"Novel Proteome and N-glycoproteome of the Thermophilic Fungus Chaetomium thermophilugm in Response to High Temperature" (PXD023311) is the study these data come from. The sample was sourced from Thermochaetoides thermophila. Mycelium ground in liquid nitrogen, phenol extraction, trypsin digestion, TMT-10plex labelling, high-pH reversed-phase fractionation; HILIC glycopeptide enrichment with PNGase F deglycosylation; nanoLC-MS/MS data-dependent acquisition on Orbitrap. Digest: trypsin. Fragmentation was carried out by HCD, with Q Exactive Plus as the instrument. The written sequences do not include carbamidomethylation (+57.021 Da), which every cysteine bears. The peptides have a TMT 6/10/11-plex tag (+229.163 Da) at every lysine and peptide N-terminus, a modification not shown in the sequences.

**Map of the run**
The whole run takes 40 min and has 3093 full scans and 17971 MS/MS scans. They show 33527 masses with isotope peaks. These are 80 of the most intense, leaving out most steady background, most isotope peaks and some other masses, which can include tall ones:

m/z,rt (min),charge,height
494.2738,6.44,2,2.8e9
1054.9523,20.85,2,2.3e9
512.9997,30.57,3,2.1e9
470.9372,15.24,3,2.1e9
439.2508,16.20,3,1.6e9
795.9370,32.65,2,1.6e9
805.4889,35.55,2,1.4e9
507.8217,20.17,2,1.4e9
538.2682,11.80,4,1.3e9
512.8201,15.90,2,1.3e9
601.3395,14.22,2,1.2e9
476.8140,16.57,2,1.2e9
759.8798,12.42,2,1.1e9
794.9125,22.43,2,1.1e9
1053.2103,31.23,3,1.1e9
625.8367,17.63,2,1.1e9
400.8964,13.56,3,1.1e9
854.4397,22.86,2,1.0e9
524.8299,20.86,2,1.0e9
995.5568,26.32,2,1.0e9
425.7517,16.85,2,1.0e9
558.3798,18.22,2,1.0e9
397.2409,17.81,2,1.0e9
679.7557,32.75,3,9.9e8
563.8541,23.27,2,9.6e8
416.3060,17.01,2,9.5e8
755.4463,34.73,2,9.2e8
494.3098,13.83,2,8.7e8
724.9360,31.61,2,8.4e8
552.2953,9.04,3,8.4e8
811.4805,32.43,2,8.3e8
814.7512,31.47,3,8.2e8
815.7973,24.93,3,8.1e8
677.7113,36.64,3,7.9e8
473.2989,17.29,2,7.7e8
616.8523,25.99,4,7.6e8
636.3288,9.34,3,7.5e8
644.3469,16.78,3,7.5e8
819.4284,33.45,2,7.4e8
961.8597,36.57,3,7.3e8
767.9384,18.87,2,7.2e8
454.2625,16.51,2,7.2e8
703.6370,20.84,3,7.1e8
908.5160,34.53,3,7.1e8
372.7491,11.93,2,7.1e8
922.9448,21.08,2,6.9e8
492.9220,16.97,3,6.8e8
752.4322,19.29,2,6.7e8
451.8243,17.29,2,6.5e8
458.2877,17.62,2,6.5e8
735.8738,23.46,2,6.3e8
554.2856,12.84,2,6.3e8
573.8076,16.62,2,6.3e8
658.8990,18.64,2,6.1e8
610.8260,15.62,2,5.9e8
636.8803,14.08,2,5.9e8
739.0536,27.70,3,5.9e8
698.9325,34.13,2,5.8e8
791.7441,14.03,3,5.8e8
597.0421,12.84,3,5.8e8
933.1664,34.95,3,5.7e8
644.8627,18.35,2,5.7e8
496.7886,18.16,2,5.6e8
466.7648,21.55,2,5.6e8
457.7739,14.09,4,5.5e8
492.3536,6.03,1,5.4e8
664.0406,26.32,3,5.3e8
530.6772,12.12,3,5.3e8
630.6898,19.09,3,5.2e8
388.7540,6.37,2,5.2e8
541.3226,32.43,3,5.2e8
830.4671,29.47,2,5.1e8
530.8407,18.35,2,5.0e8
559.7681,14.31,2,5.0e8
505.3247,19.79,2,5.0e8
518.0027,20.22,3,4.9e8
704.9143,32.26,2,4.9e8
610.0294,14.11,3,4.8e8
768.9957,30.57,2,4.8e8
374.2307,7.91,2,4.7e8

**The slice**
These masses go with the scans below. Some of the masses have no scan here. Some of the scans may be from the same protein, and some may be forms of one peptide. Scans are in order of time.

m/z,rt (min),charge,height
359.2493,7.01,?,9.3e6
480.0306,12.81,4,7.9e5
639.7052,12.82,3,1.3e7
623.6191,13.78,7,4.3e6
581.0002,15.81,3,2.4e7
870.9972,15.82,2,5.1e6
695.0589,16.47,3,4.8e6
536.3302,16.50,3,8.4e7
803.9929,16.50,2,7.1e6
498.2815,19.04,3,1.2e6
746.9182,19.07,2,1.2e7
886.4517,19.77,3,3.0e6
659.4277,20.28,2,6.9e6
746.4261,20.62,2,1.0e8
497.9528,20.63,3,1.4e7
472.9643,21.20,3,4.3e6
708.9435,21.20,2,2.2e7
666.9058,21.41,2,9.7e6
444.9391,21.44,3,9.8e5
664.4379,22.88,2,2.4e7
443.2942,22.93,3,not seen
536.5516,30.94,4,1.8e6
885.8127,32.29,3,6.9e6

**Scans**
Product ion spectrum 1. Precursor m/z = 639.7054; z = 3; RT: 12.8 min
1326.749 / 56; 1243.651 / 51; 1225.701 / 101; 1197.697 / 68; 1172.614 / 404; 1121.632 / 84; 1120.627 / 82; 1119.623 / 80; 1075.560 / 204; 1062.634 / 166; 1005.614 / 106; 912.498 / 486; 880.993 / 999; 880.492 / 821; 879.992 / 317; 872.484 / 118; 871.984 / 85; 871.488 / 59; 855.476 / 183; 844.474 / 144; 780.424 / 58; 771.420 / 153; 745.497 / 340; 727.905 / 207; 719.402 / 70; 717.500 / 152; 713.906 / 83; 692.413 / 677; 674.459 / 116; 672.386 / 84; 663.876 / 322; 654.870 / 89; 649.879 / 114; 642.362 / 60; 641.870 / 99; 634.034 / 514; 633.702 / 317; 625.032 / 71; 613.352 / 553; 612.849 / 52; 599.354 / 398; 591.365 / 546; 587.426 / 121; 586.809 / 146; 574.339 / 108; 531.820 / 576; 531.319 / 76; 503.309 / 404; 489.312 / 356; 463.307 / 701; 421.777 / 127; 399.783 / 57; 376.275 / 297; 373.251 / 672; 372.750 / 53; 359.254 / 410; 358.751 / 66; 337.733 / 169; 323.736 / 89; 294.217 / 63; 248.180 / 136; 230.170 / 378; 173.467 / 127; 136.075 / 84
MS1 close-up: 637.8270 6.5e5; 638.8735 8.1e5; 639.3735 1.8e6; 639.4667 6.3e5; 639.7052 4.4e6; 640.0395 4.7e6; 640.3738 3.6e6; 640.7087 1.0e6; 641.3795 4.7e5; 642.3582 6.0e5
Shortlist:
* KSAPYGYTQSK (near certain)
Annotated peaks:
  376.275 y1
  463.307 y2
  591.365 y3
  692.413 y4
  855.476 y5
  912.498 y6
  1075.560 y7
  1172.614 y8
  586.809 y8 2+
  1243.651 y9
  587.426 b1
  294.217 b1 2+
  674.459 b2
  337.733 b2 2+
  745.497 b3
  373.251 b3 2+
  421.777 b4 2+
  1005.614 b5
  503.309 b5 2+
  1062.634 b6
  531.820 b6 2+
  1225.701 b7
  613.352 b7 2+
  1326.749 b8
  663.876 b8 2+
  727.905 b9 2+
  771.420 b10 2+
  574.339 y3-NH3
  654.870 b8-H2O 2+
  717.500 a3
  1197.697 a7
  633.702 precursor-H2O 3+
  634.034 precursor-NH3 3+
  136.075 imm Y
  230.170 tag ion

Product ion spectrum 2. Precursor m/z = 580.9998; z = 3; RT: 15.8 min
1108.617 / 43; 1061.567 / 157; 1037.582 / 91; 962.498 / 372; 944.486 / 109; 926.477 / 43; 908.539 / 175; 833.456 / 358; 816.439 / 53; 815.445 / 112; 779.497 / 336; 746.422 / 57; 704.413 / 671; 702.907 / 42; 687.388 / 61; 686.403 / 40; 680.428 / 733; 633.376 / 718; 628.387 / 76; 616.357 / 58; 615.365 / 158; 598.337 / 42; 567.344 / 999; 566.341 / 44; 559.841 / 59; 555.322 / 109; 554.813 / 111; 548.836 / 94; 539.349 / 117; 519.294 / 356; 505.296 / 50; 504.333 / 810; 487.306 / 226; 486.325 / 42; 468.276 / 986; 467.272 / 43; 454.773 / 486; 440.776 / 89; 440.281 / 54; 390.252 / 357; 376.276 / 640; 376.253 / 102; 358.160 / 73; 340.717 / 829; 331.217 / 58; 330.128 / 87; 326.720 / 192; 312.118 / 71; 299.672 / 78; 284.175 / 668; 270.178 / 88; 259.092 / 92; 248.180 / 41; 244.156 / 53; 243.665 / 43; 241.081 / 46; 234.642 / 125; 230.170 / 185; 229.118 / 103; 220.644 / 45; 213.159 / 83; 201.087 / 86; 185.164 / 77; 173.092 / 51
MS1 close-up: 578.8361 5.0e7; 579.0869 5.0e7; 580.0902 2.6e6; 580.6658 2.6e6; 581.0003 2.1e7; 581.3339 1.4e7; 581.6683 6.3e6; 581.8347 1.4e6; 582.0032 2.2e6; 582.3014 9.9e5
Shortlist:
* THVLVEEAEQK (near certain)
Annotated peaks:
  376.276 y1
  504.333 y2
  633.376 y3
  704.413 y4
  833.456 y5
  962.498 y6
  1061.567 y7
  331.217 b1
  468.276 b2
  234.642 b2 2+
  567.344 b3
  284.175 b3 2+
  680.428 b4
  340.717 b4 2+
  779.497 b5
  390.252 b5 2+
  908.539 b6
  454.773 b6 2+
  1037.582 b7
  519.294 b7 2+
  1108.617 b8
  554.813 b8 2+
  486.325 y2-H2O
  487.306 y2-NH3
  244.156 y2-NH3 2+
  615.365 y3-H2O
  686.403 y4-H2O
  687.388 y4-NH3
  815.445 y5-H2O
  944.486 y6-H2O
  440.281 a2
  539.349 a3
  173.092 int. EA-CO
  185.164 int. VL-CO
  201.087 int. EA
  213.159 int. VL
  229.118 int. VE
  241.081 int. EE-H2O
  259.092 int. EE
  312.118 int. EEA-H2O
  330.128 int. EEA
  358.160 int. VEE
  230.170 tag ion

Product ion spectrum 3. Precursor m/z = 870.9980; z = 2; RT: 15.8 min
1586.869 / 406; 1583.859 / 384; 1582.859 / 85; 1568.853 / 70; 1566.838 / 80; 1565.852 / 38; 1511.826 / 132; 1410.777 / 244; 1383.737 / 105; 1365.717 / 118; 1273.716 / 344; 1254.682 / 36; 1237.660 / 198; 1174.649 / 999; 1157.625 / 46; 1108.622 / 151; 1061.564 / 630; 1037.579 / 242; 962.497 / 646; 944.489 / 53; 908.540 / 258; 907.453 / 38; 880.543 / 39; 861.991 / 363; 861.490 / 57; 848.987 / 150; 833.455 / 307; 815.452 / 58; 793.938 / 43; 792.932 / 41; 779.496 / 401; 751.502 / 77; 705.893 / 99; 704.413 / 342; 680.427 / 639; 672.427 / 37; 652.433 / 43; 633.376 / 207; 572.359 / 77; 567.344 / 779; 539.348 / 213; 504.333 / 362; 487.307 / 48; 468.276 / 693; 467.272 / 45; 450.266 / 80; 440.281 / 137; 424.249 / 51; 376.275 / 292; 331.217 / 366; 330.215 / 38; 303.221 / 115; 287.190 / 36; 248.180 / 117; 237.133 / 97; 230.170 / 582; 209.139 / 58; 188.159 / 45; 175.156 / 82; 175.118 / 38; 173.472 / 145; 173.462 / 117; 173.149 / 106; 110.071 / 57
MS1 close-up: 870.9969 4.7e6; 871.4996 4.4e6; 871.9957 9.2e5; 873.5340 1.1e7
The same neutral mass as scan 2, at another charge and at about the same time. Recurring here: scan 2's b8, y1, y2, y3, y4, y5, y6 and y7.
Shortlist:
* THVLVEEAEQK (near certain)
Annotated peaks:
  376.275 y1
  504.333 y2
  633.376 y3
  704.413 y4
  833.455 y5
  962.497 y6
  1061.564 y7
  1174.649 y8
  1273.716 y9
  1410.777 y10
  705.893 y10 2+
  331.217 b1
  468.276 b2
  567.344 b3
  680.427 b4
  779.496 b5
  908.540 b6
  1037.579 b7
  1108.622 b8
  1237.660 b9
  1365.717 b10
  487.307 y2-NH3
  815.452 y5-H2O
  944.489 y6-H2O
  1157.625 y8-NH3
  450.266 b2-H2O
  303.221 a1
  440.281 a2
  539.348 a3
  652.433 a4
  751.502 a5
  880.543 a6
  861.991 precursor-H2O 2+
  209.139 int. HV-CO
  237.133 int. HV
  110.071 imm H
  230.170 tag ion

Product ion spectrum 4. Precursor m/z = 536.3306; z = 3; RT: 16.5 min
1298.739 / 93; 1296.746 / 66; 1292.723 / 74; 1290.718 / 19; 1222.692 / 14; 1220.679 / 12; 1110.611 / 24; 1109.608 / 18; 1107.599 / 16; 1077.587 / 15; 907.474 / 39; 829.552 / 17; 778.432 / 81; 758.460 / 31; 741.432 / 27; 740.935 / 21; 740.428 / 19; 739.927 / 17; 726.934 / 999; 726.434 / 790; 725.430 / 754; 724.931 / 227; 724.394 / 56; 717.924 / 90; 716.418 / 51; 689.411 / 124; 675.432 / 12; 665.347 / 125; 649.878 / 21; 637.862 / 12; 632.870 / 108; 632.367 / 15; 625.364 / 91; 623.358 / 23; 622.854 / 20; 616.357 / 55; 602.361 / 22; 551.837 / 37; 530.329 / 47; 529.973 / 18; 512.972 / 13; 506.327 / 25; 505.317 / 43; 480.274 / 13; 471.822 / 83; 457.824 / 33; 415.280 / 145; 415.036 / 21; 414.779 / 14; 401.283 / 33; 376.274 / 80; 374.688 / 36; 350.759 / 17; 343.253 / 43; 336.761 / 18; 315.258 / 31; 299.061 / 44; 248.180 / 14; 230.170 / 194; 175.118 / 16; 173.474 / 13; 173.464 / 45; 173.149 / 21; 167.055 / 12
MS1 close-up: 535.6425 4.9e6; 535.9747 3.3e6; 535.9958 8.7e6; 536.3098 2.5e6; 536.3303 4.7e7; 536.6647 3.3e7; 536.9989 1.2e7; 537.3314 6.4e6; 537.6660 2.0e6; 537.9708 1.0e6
Shortlist:
* IKELCEK (near certain)
Annotated peaks:
  376.274 y1
  505.317 y2
  665.347 y3
  778.432 y4
  907.474 y5
  632.870 y6 2+
  343.253 b1
  350.759 b2 2+
  829.552 b3
  415.280 b3 2+
  471.822 b4 2+
  551.837 b5 2+
  616.357 b6 2+
  315.258 a1
  530.329 precursor-H2O 3+
  230.170 tag ion

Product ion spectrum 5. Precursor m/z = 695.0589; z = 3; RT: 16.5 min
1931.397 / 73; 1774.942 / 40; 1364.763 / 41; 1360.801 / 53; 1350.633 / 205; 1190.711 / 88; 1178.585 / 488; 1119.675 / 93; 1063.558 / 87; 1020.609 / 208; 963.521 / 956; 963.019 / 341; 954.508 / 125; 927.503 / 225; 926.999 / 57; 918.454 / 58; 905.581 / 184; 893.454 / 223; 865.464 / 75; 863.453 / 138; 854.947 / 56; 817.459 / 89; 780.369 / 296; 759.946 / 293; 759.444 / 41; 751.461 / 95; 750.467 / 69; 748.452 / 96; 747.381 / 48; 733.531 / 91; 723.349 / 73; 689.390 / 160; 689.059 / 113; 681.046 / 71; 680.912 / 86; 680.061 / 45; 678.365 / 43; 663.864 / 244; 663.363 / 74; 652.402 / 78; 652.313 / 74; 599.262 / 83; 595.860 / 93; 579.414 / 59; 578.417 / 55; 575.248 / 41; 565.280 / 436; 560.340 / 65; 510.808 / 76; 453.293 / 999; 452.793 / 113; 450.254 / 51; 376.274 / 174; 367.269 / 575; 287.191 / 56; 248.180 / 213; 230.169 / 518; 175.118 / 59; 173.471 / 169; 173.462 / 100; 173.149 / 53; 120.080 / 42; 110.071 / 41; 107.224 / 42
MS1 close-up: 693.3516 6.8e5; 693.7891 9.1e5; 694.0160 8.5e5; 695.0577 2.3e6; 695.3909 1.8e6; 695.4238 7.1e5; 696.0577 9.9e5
Shortlist:
* GYDSAGLAVDGDKK (near certain)
Annotated peaks:
  376.274 y1
  733.531 y2
  367.269 y2 2+
  905.581 y4
  453.293 y4 2+
  1020.609 y5
  510.808 y5 2+
  1119.675 y6
  560.340 y6 2+
  1190.711 y7
  595.860 y7 2+
  652.402 y8 2+
  680.912 y9 2+
  759.946 y11 2+
  817.459 y12 2+
  287.191 b1
  450.254 b2
  565.280 b3
  652.313 b4
  723.349 b5
  780.369 b6
  893.454 b7
  1063.558 b9
  1178.585 b10
  1350.633 b12
  865.464 a7
  689.059 precursor-H2O 3+
  230.169 tag ion
  689.390 precursor-H2O 3+ iso1

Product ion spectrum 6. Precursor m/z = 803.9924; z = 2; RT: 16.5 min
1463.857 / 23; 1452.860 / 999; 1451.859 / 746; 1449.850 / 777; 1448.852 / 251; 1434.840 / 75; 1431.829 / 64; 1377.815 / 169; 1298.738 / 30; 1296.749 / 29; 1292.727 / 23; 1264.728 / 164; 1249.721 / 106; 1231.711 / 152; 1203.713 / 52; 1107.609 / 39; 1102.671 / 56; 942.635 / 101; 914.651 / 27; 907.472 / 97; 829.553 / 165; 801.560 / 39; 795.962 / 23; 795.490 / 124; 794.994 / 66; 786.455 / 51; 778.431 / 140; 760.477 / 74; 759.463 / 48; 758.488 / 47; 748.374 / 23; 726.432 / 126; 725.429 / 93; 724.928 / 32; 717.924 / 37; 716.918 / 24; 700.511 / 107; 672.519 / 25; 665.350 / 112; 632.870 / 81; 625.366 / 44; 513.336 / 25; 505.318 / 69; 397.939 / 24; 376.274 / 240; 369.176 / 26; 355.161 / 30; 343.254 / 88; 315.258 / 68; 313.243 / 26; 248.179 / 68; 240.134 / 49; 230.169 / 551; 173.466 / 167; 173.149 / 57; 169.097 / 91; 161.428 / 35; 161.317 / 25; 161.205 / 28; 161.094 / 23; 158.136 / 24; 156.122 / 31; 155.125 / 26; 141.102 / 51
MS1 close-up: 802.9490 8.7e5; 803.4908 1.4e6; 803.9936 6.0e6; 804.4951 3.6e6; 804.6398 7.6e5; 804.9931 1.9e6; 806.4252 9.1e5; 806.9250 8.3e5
The same neutral mass as scan 4, in a different charge state and at about the same time. The peaks in common include that scan's b1, b3, y1, y2, y3, y4, y5 and y6 2+.
Shortlist:
* IKELCEK (near certain)
Annotated peaks:
  376.274 y1
  505.318 y2
  665.350 y3
  778.431 y4
  907.472 y5
  1264.728 y6
  632.870 y6 2+
  343.254 b1
  700.511 b2
  829.553 b3
  942.635 b4
  1102.671 b5
  1231.711 b6
  315.258 a1
  672.519 a2
  801.560 a3
  1203.713 a6
  794.994 precursor-H2O 2+
  230.169 tag ion
  795.490 precursor-H2O 2+ iso1

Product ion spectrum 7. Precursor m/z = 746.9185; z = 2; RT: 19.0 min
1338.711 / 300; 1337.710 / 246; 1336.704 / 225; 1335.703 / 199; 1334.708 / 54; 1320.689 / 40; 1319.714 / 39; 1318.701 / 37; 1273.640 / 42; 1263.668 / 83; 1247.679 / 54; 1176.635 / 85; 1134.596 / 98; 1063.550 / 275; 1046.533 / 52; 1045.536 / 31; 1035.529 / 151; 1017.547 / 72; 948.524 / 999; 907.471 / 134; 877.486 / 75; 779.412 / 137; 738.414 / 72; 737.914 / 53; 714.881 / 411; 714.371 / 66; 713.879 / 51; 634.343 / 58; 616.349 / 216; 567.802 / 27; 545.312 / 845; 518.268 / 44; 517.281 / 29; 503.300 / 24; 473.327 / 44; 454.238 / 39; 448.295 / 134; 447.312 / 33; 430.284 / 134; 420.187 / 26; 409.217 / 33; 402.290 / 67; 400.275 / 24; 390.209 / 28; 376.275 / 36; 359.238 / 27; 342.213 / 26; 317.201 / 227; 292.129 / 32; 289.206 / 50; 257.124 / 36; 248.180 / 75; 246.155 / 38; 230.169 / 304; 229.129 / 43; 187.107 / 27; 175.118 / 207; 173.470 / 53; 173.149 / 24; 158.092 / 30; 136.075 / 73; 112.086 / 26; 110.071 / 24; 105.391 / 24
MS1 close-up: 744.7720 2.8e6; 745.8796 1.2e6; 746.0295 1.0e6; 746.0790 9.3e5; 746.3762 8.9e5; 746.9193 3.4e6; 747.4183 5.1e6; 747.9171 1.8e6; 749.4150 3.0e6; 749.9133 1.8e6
Shortlist:
* SLN[Deamidated]AYQQVIAR (near certain)
Annotated peaks:
  175.118 y1
  246.155 y2
  359.238 y3
  877.486 y7
  948.524 y8
  1063.550 y9
  1176.635 y10
  317.201 b1
  430.284 b2
  545.312 b3
  616.349 b4
  779.412 b5
  907.471 b6
  1035.529 b7
  1134.596 b8
  1247.679 b9
  158.092 y1-NH3
  229.129 y2-NH3
  342.213 y3-NH3
  1046.533 y9-NH3
  289.206 a1
  402.290 a2
  737.914 precursor-H2O 2+
  257.124 int. QQ
  292.129 int. YQ
  420.187 int. YQQ
  112.086 imm R-NH3
  136.075 imm Y
  230.169 tag ion
  738.414 precursor-H2O 2+ iso1

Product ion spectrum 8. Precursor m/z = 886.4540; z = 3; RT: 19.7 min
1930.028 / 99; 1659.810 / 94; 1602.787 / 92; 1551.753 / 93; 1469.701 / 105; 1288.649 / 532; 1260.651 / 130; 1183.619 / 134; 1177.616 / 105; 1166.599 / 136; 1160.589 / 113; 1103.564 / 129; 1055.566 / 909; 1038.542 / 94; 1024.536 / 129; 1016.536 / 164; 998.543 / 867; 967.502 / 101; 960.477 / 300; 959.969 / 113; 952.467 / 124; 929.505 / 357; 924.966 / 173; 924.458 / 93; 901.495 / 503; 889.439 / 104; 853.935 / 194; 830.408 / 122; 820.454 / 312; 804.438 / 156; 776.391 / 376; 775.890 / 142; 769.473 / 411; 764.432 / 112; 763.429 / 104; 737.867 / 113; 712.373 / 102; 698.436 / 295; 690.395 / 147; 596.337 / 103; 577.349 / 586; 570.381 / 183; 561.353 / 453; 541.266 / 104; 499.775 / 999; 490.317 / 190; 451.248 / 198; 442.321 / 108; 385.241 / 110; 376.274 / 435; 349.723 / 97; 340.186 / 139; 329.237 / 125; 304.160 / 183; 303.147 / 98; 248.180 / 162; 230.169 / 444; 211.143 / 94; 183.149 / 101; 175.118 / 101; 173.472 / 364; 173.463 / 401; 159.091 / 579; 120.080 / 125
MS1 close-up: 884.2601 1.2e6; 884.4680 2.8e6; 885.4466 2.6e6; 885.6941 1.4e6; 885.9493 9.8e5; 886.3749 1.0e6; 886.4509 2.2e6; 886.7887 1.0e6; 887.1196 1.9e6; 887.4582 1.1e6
Shortlist:
* VLQQACSSGQWQGPPNEGQK (near certain)
Annotated peaks:
  376.274 y1
  561.353 y3
  690.395 y4
  804.438 y5
  901.495 y6
  451.248 y6 2+
  998.543 y7
  499.775 y7 2+
  1055.566 y8
  1183.619 y9
  329.237 b1
  442.321 b2
  570.381 b3
  698.436 b4
  769.473 b5
  929.505 b6
  1016.536 b7
  1103.564 b8
  1160.589 b9
  1288.649 b10
  1602.787 b12
  1659.810 b13
  1038.542 y8-NH3
  1166.599 y9-NH3
  1260.651 a10
  159.091 imm W
  230.169 tag ion

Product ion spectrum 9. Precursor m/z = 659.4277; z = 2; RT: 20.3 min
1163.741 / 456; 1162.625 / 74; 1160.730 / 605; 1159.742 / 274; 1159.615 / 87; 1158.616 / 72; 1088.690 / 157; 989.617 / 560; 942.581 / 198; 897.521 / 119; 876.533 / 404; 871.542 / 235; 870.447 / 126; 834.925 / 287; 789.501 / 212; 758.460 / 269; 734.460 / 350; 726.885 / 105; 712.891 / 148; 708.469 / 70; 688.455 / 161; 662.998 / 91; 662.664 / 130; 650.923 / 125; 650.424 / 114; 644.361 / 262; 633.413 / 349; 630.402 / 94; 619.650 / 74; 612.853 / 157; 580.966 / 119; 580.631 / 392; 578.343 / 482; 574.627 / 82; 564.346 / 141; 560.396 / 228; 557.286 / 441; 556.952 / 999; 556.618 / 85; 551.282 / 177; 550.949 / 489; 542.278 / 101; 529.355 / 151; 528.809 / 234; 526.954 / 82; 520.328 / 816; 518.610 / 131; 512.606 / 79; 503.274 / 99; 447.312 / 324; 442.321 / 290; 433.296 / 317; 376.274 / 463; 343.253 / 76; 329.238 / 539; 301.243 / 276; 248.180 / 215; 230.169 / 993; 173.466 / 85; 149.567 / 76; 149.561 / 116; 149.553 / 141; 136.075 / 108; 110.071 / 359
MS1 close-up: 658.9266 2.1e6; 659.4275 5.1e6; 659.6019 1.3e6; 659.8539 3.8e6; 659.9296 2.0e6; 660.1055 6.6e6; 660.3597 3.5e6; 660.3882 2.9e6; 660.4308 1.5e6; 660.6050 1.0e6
Shortlist:
* VLSTQLAK (near certain)
Annotated peaks:
  376.274 y1
  447.312 y2
  560.396 y3
  688.455 y4
  789.501 y5
  876.533 y6
  989.617 y7
  329.238 b1
  442.321 b2
  529.355 b3
  630.402 b4
  758.460 b5
  871.542 b6
  942.581 b7
  301.243 a1
  650.424 precursor-H2O 2+
  230.169 tag ion
  650.923 precursor-H2O 2+ iso1

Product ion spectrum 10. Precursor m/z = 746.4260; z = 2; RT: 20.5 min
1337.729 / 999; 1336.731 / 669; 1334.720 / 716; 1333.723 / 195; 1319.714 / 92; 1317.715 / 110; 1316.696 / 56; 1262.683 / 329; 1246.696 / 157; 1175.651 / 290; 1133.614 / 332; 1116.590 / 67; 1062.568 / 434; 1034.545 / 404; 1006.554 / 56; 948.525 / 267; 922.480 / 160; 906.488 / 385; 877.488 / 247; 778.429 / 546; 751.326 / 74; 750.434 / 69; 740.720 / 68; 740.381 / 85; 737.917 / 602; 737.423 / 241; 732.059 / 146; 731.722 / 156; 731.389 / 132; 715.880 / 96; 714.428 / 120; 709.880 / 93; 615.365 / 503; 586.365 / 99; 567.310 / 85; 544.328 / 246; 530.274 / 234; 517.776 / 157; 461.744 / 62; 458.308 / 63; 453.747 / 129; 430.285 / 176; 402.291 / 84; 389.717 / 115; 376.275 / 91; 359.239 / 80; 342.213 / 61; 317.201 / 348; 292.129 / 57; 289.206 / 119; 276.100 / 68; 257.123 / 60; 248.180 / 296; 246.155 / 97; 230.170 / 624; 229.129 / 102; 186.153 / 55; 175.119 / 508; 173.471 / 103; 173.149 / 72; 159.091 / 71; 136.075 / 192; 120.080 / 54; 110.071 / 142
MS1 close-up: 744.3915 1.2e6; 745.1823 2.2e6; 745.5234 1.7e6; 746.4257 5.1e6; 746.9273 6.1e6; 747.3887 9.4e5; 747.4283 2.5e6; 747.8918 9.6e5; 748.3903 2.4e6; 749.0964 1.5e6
Compared with scan 7, this peptide measures about 0.98 Da lighter. Recurring here: that scan's b1, b2, y1, y2, y3, y7 and y8. Moved by the same mass: that scan's b3 to 544.328, b4 to 615.365, b5 to 778.429, b6 to 906.488, b7 to 1034.545.
Shortlist:
* SLNAYQQVIAR (near certain)
Annotated peaks:
  175.119 y1
  246.155 y2
  359.239 y3
  458.308 y4
  586.365 y5
  714.428 y6
  877.488 y7
  948.525 y8
  1062.568 y9
  1175.651 y10
  317.201 b1
  430.285 b2
  544.328 b3
  615.365 b4
  778.429 b5
  906.488 b6
  1034.545 b7
  1133.614 b8
  1246.696 b9
  229.129 y2-NH3
  342.213 y3-NH3
  1116.590 b8-NH3
  289.206 a1
  402.291 a2
  750.434 a5
  1006.554 a7
  737.423 precursor-H2O 2+
  737.917 precursor-NH3 2+
  257.123 int. QQ
  292.129 int. YQ
  136.075 imm Y
  230.170 tag ion

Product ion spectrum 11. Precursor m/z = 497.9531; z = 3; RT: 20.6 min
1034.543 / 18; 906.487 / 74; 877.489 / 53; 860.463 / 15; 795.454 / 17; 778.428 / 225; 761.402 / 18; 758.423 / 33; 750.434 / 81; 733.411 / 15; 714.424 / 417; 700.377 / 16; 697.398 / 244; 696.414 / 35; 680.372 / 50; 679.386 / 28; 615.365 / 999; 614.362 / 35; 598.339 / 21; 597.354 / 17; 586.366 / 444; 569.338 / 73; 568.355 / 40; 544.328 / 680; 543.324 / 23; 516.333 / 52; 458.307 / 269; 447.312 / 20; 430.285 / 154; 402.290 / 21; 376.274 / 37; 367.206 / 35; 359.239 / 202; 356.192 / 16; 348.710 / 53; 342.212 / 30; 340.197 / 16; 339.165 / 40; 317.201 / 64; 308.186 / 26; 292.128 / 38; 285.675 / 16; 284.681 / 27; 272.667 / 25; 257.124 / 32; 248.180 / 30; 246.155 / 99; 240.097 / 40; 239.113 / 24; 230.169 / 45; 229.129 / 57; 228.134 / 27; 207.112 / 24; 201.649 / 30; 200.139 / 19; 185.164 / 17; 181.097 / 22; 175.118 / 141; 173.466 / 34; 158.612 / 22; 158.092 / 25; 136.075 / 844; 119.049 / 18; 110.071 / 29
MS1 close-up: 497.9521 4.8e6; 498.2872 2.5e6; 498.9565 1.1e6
Same neutral mass as scan 10, at another charge and at about the same time. Shared peaks include that scan's b7, y1, y2, y3, y4, y5, y6 and y7.
Shortlist:
* SLNAYQQVIAR (near certain)
Annotated peaks:
  175.118 y1
  246.155 y2
  359.239 y3
  458.307 y4
  586.366 y5
  714.424 y6
  877.489 y7
  317.201 b1
  430.285 b2
  544.328 b3
  615.365 b4
  778.428 b5
  906.487 b6
  1034.543 b7
  158.092 y1-NH3
  229.129 y2-NH3
  342.212 y3-NH3
  569.338 y5-NH3
  697.398 y6-NH3
  860.463 y7-NH3
  597.354 b4-H2O
  598.339 b4-NH3
  761.402 b5-NH3
  402.290 a2
  516.333 a3
  750.434 a5
  200.139 int. LN-CO
  228.134 int. LN
  257.124 int. QQ
  292.128 int. YQ
  356.192 int. QQV
  136.075 imm Y
  230.169 tag ion

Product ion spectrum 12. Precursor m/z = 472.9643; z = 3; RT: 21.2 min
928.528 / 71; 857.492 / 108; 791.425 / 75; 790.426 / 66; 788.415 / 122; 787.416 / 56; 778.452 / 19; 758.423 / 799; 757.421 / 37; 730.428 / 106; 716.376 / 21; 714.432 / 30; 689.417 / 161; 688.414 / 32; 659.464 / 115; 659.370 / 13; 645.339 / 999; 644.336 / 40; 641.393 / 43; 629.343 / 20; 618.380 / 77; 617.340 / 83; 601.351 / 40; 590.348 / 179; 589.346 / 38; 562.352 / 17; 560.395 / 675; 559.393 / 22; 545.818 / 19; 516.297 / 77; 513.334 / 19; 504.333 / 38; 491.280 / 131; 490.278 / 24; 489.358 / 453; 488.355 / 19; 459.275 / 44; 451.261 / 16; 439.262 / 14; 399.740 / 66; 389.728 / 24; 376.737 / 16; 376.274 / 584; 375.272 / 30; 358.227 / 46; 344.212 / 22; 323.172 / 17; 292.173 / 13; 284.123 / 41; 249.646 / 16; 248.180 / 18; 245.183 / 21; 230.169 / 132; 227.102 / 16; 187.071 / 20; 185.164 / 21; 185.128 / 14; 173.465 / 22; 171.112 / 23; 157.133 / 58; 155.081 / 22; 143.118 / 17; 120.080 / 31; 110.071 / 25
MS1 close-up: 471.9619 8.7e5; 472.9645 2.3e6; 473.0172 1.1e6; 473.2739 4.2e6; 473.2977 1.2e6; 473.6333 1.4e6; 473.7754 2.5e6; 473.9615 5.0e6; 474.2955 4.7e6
Shortlist:
* QTGELVALK (near certain)
Annotated peaks:
  376.274 y1
  489.358 y2
  245.183 y2 2+
  560.395 y3
  659.464 y4
  358.227 b1
  459.275 b2
  516.297 b3
  645.339 b4
  758.423 b5
  857.492 b6
  928.528 b7
  617.340 a4
  730.428 a5
  143.118 int. VA-CO
  157.133 int. AL-CO
  171.112 int. VA
  185.128 int. AL
  187.071 int. GE
  230.169 tag ion

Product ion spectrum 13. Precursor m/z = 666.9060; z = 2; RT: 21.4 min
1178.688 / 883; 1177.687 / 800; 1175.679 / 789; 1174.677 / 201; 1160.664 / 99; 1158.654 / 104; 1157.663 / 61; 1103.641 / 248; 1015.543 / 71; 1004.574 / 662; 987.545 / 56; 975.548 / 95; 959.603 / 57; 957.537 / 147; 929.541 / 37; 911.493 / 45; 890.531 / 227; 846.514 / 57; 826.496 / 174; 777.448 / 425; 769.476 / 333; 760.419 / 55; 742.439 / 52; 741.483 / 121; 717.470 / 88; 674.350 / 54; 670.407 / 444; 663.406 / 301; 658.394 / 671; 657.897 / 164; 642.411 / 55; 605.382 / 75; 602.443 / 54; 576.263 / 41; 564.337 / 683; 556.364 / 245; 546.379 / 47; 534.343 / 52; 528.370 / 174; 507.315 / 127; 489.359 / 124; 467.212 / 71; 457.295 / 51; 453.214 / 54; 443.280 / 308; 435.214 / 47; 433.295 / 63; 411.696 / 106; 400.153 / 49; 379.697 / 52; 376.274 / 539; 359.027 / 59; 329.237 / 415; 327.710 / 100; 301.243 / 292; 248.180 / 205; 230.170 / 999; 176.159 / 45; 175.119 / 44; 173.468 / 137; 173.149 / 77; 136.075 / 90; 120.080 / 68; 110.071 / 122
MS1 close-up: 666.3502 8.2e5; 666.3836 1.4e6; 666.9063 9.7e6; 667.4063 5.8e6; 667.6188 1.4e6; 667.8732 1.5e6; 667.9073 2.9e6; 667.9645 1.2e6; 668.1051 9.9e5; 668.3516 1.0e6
Shortlist:
* VNLNVGMK (near certain)
Annotated peaks:
  376.274 y1
  507.315 y2
  564.337 y3
  663.406 y4
  777.448 y5
  890.531 y6
  1004.574 y7
  329.237 b1
  443.280 b2
  556.364 b3
  670.407 b4
  769.476 b5
  826.496 b6
  957.537 b7
  760.419 y5-NH3
  987.545 y7-NH3
  301.243 a1
  528.370 a3
  642.411 a4
  741.483 a5
  929.541 a7
  657.897 precursor-H2O 2+
  658.394 precursor-NH3 2+
  230.170 tag ion

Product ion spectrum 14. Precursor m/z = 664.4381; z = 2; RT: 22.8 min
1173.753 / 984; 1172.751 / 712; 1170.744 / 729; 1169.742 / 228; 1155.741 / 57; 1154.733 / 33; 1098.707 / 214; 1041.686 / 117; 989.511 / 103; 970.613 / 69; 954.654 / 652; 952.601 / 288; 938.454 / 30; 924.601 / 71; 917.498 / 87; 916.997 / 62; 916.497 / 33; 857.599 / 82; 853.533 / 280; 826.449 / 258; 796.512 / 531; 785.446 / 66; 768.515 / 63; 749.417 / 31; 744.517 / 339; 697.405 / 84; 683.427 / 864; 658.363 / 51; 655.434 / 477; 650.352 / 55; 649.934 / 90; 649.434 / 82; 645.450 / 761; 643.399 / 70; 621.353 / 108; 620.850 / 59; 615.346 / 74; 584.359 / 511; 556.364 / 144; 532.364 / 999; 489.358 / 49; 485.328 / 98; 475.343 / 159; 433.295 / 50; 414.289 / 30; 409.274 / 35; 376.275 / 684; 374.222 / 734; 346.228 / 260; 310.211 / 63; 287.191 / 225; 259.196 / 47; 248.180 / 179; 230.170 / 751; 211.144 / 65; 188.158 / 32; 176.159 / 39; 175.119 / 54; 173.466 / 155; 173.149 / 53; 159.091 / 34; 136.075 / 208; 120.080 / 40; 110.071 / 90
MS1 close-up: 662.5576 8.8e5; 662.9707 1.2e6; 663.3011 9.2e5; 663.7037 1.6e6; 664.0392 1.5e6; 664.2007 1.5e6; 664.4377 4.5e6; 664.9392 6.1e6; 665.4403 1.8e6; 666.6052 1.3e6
Shortlist:
* GSPLVIGVK (near certain)
Annotated peaks:
  376.275 y1
  475.343 y2
  532.364 y3
  645.450 y4
  744.517 y5
  857.599 y6
  954.654 y7
  1041.686 y8
  287.191 b1
  374.222 b2
  584.359 b4
  683.427 b5
  796.512 b6
  853.533 b7
  952.601 b8
  259.196 a1
  346.228 a2
  556.364 a4
  768.515 a6
  924.601 a8
  655.434 precursor-H2O 2+
  211.144 int. PL
  310.211 int. PLV
  230.170 tag ion

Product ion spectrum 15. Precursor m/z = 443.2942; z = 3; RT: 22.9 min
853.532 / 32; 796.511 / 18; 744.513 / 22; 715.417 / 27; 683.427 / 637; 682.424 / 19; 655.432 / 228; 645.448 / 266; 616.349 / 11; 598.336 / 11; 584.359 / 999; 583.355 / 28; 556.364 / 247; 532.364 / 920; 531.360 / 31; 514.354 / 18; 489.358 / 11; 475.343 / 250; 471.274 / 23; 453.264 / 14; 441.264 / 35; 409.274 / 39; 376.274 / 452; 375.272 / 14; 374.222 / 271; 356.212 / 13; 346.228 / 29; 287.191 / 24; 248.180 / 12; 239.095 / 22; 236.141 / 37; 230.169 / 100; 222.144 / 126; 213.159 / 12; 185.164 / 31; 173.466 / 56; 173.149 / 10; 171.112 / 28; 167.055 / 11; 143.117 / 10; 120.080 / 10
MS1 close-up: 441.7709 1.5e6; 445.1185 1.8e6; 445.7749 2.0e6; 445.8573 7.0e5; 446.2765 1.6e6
The same neutral mass as scan 14, in a different charge state and at about the same time. The peaks in common include that scan's b5, b6, b7, y1, y2, y3, y4 and y5.
Shortlist:
* GSPLVIGVK (near certain)
Annotated peaks:
  376.274 y1
  475.343 y2
  532.364 y3
  645.448 y4
  744.513 y5
  287.191 b1
  374.222 b2
  471.274 b3
  584.359 b4
  683.427 b5
  796.511 b6
  853.532 b7
  514.354 y3-H2O
  356.212 b2-H2O
  453.264 b3-H2O
  346.228 a2
  556.364 a4
  655.432 a5
  143.117 int. IG-CO
  171.112 int. IG
  185.164 int. LV-CO
  213.159 int. LV
  230.169 tag ion

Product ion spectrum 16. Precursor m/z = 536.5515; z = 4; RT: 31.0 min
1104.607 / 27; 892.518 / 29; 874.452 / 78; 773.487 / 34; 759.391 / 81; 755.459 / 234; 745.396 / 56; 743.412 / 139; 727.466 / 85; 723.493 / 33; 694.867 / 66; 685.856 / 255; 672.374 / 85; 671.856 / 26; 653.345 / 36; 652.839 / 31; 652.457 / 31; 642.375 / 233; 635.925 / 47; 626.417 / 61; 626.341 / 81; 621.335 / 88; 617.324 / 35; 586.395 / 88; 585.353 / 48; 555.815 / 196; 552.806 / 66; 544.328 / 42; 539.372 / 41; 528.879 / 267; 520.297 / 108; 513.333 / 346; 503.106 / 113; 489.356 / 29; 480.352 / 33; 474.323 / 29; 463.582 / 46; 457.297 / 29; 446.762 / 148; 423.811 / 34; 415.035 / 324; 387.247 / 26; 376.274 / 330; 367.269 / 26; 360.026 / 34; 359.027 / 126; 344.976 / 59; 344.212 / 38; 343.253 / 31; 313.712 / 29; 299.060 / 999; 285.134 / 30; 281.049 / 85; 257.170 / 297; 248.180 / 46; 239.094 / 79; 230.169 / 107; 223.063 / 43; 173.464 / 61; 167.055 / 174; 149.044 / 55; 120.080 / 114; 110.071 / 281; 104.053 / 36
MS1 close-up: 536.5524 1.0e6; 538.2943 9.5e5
Shortlist:
* NLQGIHFAMEFLHK (near certain)
Annotated peaks:
  376.274 y1
  513.333 y2
  257.170 y2 2+
  626.417 y3
  313.712 y3 2+
  773.487 y4
  387.247 y4 2+
  1104.607 y7
  552.806 y7 2+
  626.341 y8 2+
  694.867 y9 2+
  463.582 y9 3+
  344.212 b1
  457.297 b2
  585.353 b3
  642.375 b4
  755.459 b5
  892.518 b6
  446.762 b6 2+
  520.297 b7 2+
  555.815 b8 2+
  621.335 b9 2+
  685.856 b10 2+
  759.391 b11 2+
  727.466 a5
  285.134 int. HF
  104.053 imm M
  110.071 imm H
  120.080 imm F
  230.169 tag ion

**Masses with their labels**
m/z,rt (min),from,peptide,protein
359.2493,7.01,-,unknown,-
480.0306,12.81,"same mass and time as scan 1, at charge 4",KSAPYGYTQSK,enoyl-[acyl-carrier-protein] reductase (G0S1D9)
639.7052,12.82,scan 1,KSAPYGYTQSK,enoyl-[acyl-carrier-protein] reductase (G0S1D9)
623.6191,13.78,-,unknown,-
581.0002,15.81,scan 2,THVLVEEAEQK,enoyl-[acyl-carrier-protein] reductase (G0S1D9)
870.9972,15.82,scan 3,THVLVEEAEQK,enoyl-[acyl-carrier-protein] reductase (G0S1D9)
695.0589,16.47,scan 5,GYDSAGLAVDGDKK,glutamine--fructose-6-phosphate transaminase (isomerizing) (G0RZP9)
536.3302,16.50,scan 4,IKELCEK,glutamine--fructose-6-phosphate transaminase (isomerizing) (G0RZP9)
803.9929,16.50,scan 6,IKELCEK,glutamine--fructose-6-phosphate transaminase (isomerizing) (G0RZP9)
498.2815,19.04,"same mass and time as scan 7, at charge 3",SLN[Deamidated]AYQQVIAR,glutamine--fructose-6-phosphate transaminase (isomerizing) (G0RZP9)
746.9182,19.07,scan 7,SLN[Deamidated]AYQQVIAR,glutamine--fructose-6-phosphate transaminase (isomerizing) (G0RZP9)
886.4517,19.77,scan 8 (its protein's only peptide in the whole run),VLQQACSSGQWQGPPNEGQK,lytic cellulose monooxygenase (C4-dehydrogenating) (G0S4L0) (rests on one peptide)
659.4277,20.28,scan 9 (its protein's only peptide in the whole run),VLSTQLAK,Putative sequence-specific DNA binding protein (G0SHD3) (rests on one peptide)
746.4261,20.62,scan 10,SLNAYQQVIAR,glutamine--fructose-6-phosphate transaminase (isomerizing) (G0RZP9)
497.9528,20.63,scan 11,SLNAYQQVIAR,glutamine--fructose-6-phosphate transaminase (isomerizing) (G0RZP9)
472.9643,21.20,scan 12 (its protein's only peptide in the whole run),QTGELVALK,Negative regulator of the PHO system (G0S6A2) (rests on one peptide)
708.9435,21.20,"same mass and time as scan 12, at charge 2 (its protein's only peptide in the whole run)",QTGELVALK,Negative regulator of the PHO system (G0S6A2) (rests on one peptide)
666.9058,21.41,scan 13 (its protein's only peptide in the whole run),VNLNVGMK,Cullin-1 (G0S3W8) (rests on one peptide)
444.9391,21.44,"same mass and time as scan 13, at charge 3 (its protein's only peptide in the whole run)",VNLNVGMK,Cullin-1 (G0S3W8) (rests on one peptide)
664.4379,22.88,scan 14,GSPLVIGVK,glutamine--fructose-6-phosphate transaminase (isomerizing) (G0RZP9)
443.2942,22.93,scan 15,GSPLVIGVK,glutamine--fructose-6-phosphate transaminase (isomerizing) (G0RZP9)
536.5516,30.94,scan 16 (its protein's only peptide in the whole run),NLQGIHFAMEFLHK,Glutamate synthase [NADH] (G0S005) (rests on one peptide)
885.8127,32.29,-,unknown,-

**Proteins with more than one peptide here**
- Scans 1, 2 and 3: 2 peptides of enoyl-[acyl-carrier-protein] reductase (CTHT_0013250, G0S1D9, Chaetomium thermophilum). These scans cover residues 48-58 and 167-177 of its 439 residues.
- Scans 4, 5, 6, 7, 10, 11, 14 and 15: 4 peptides of glutamine--fructose-6-phosphate transaminase (isomerizing) (CTHT_0003740, G0RZP9, Chaetomium thermophilum). These scans cover residues 83-96, 243-251, 597-603 and 673-683 of its 752 residues.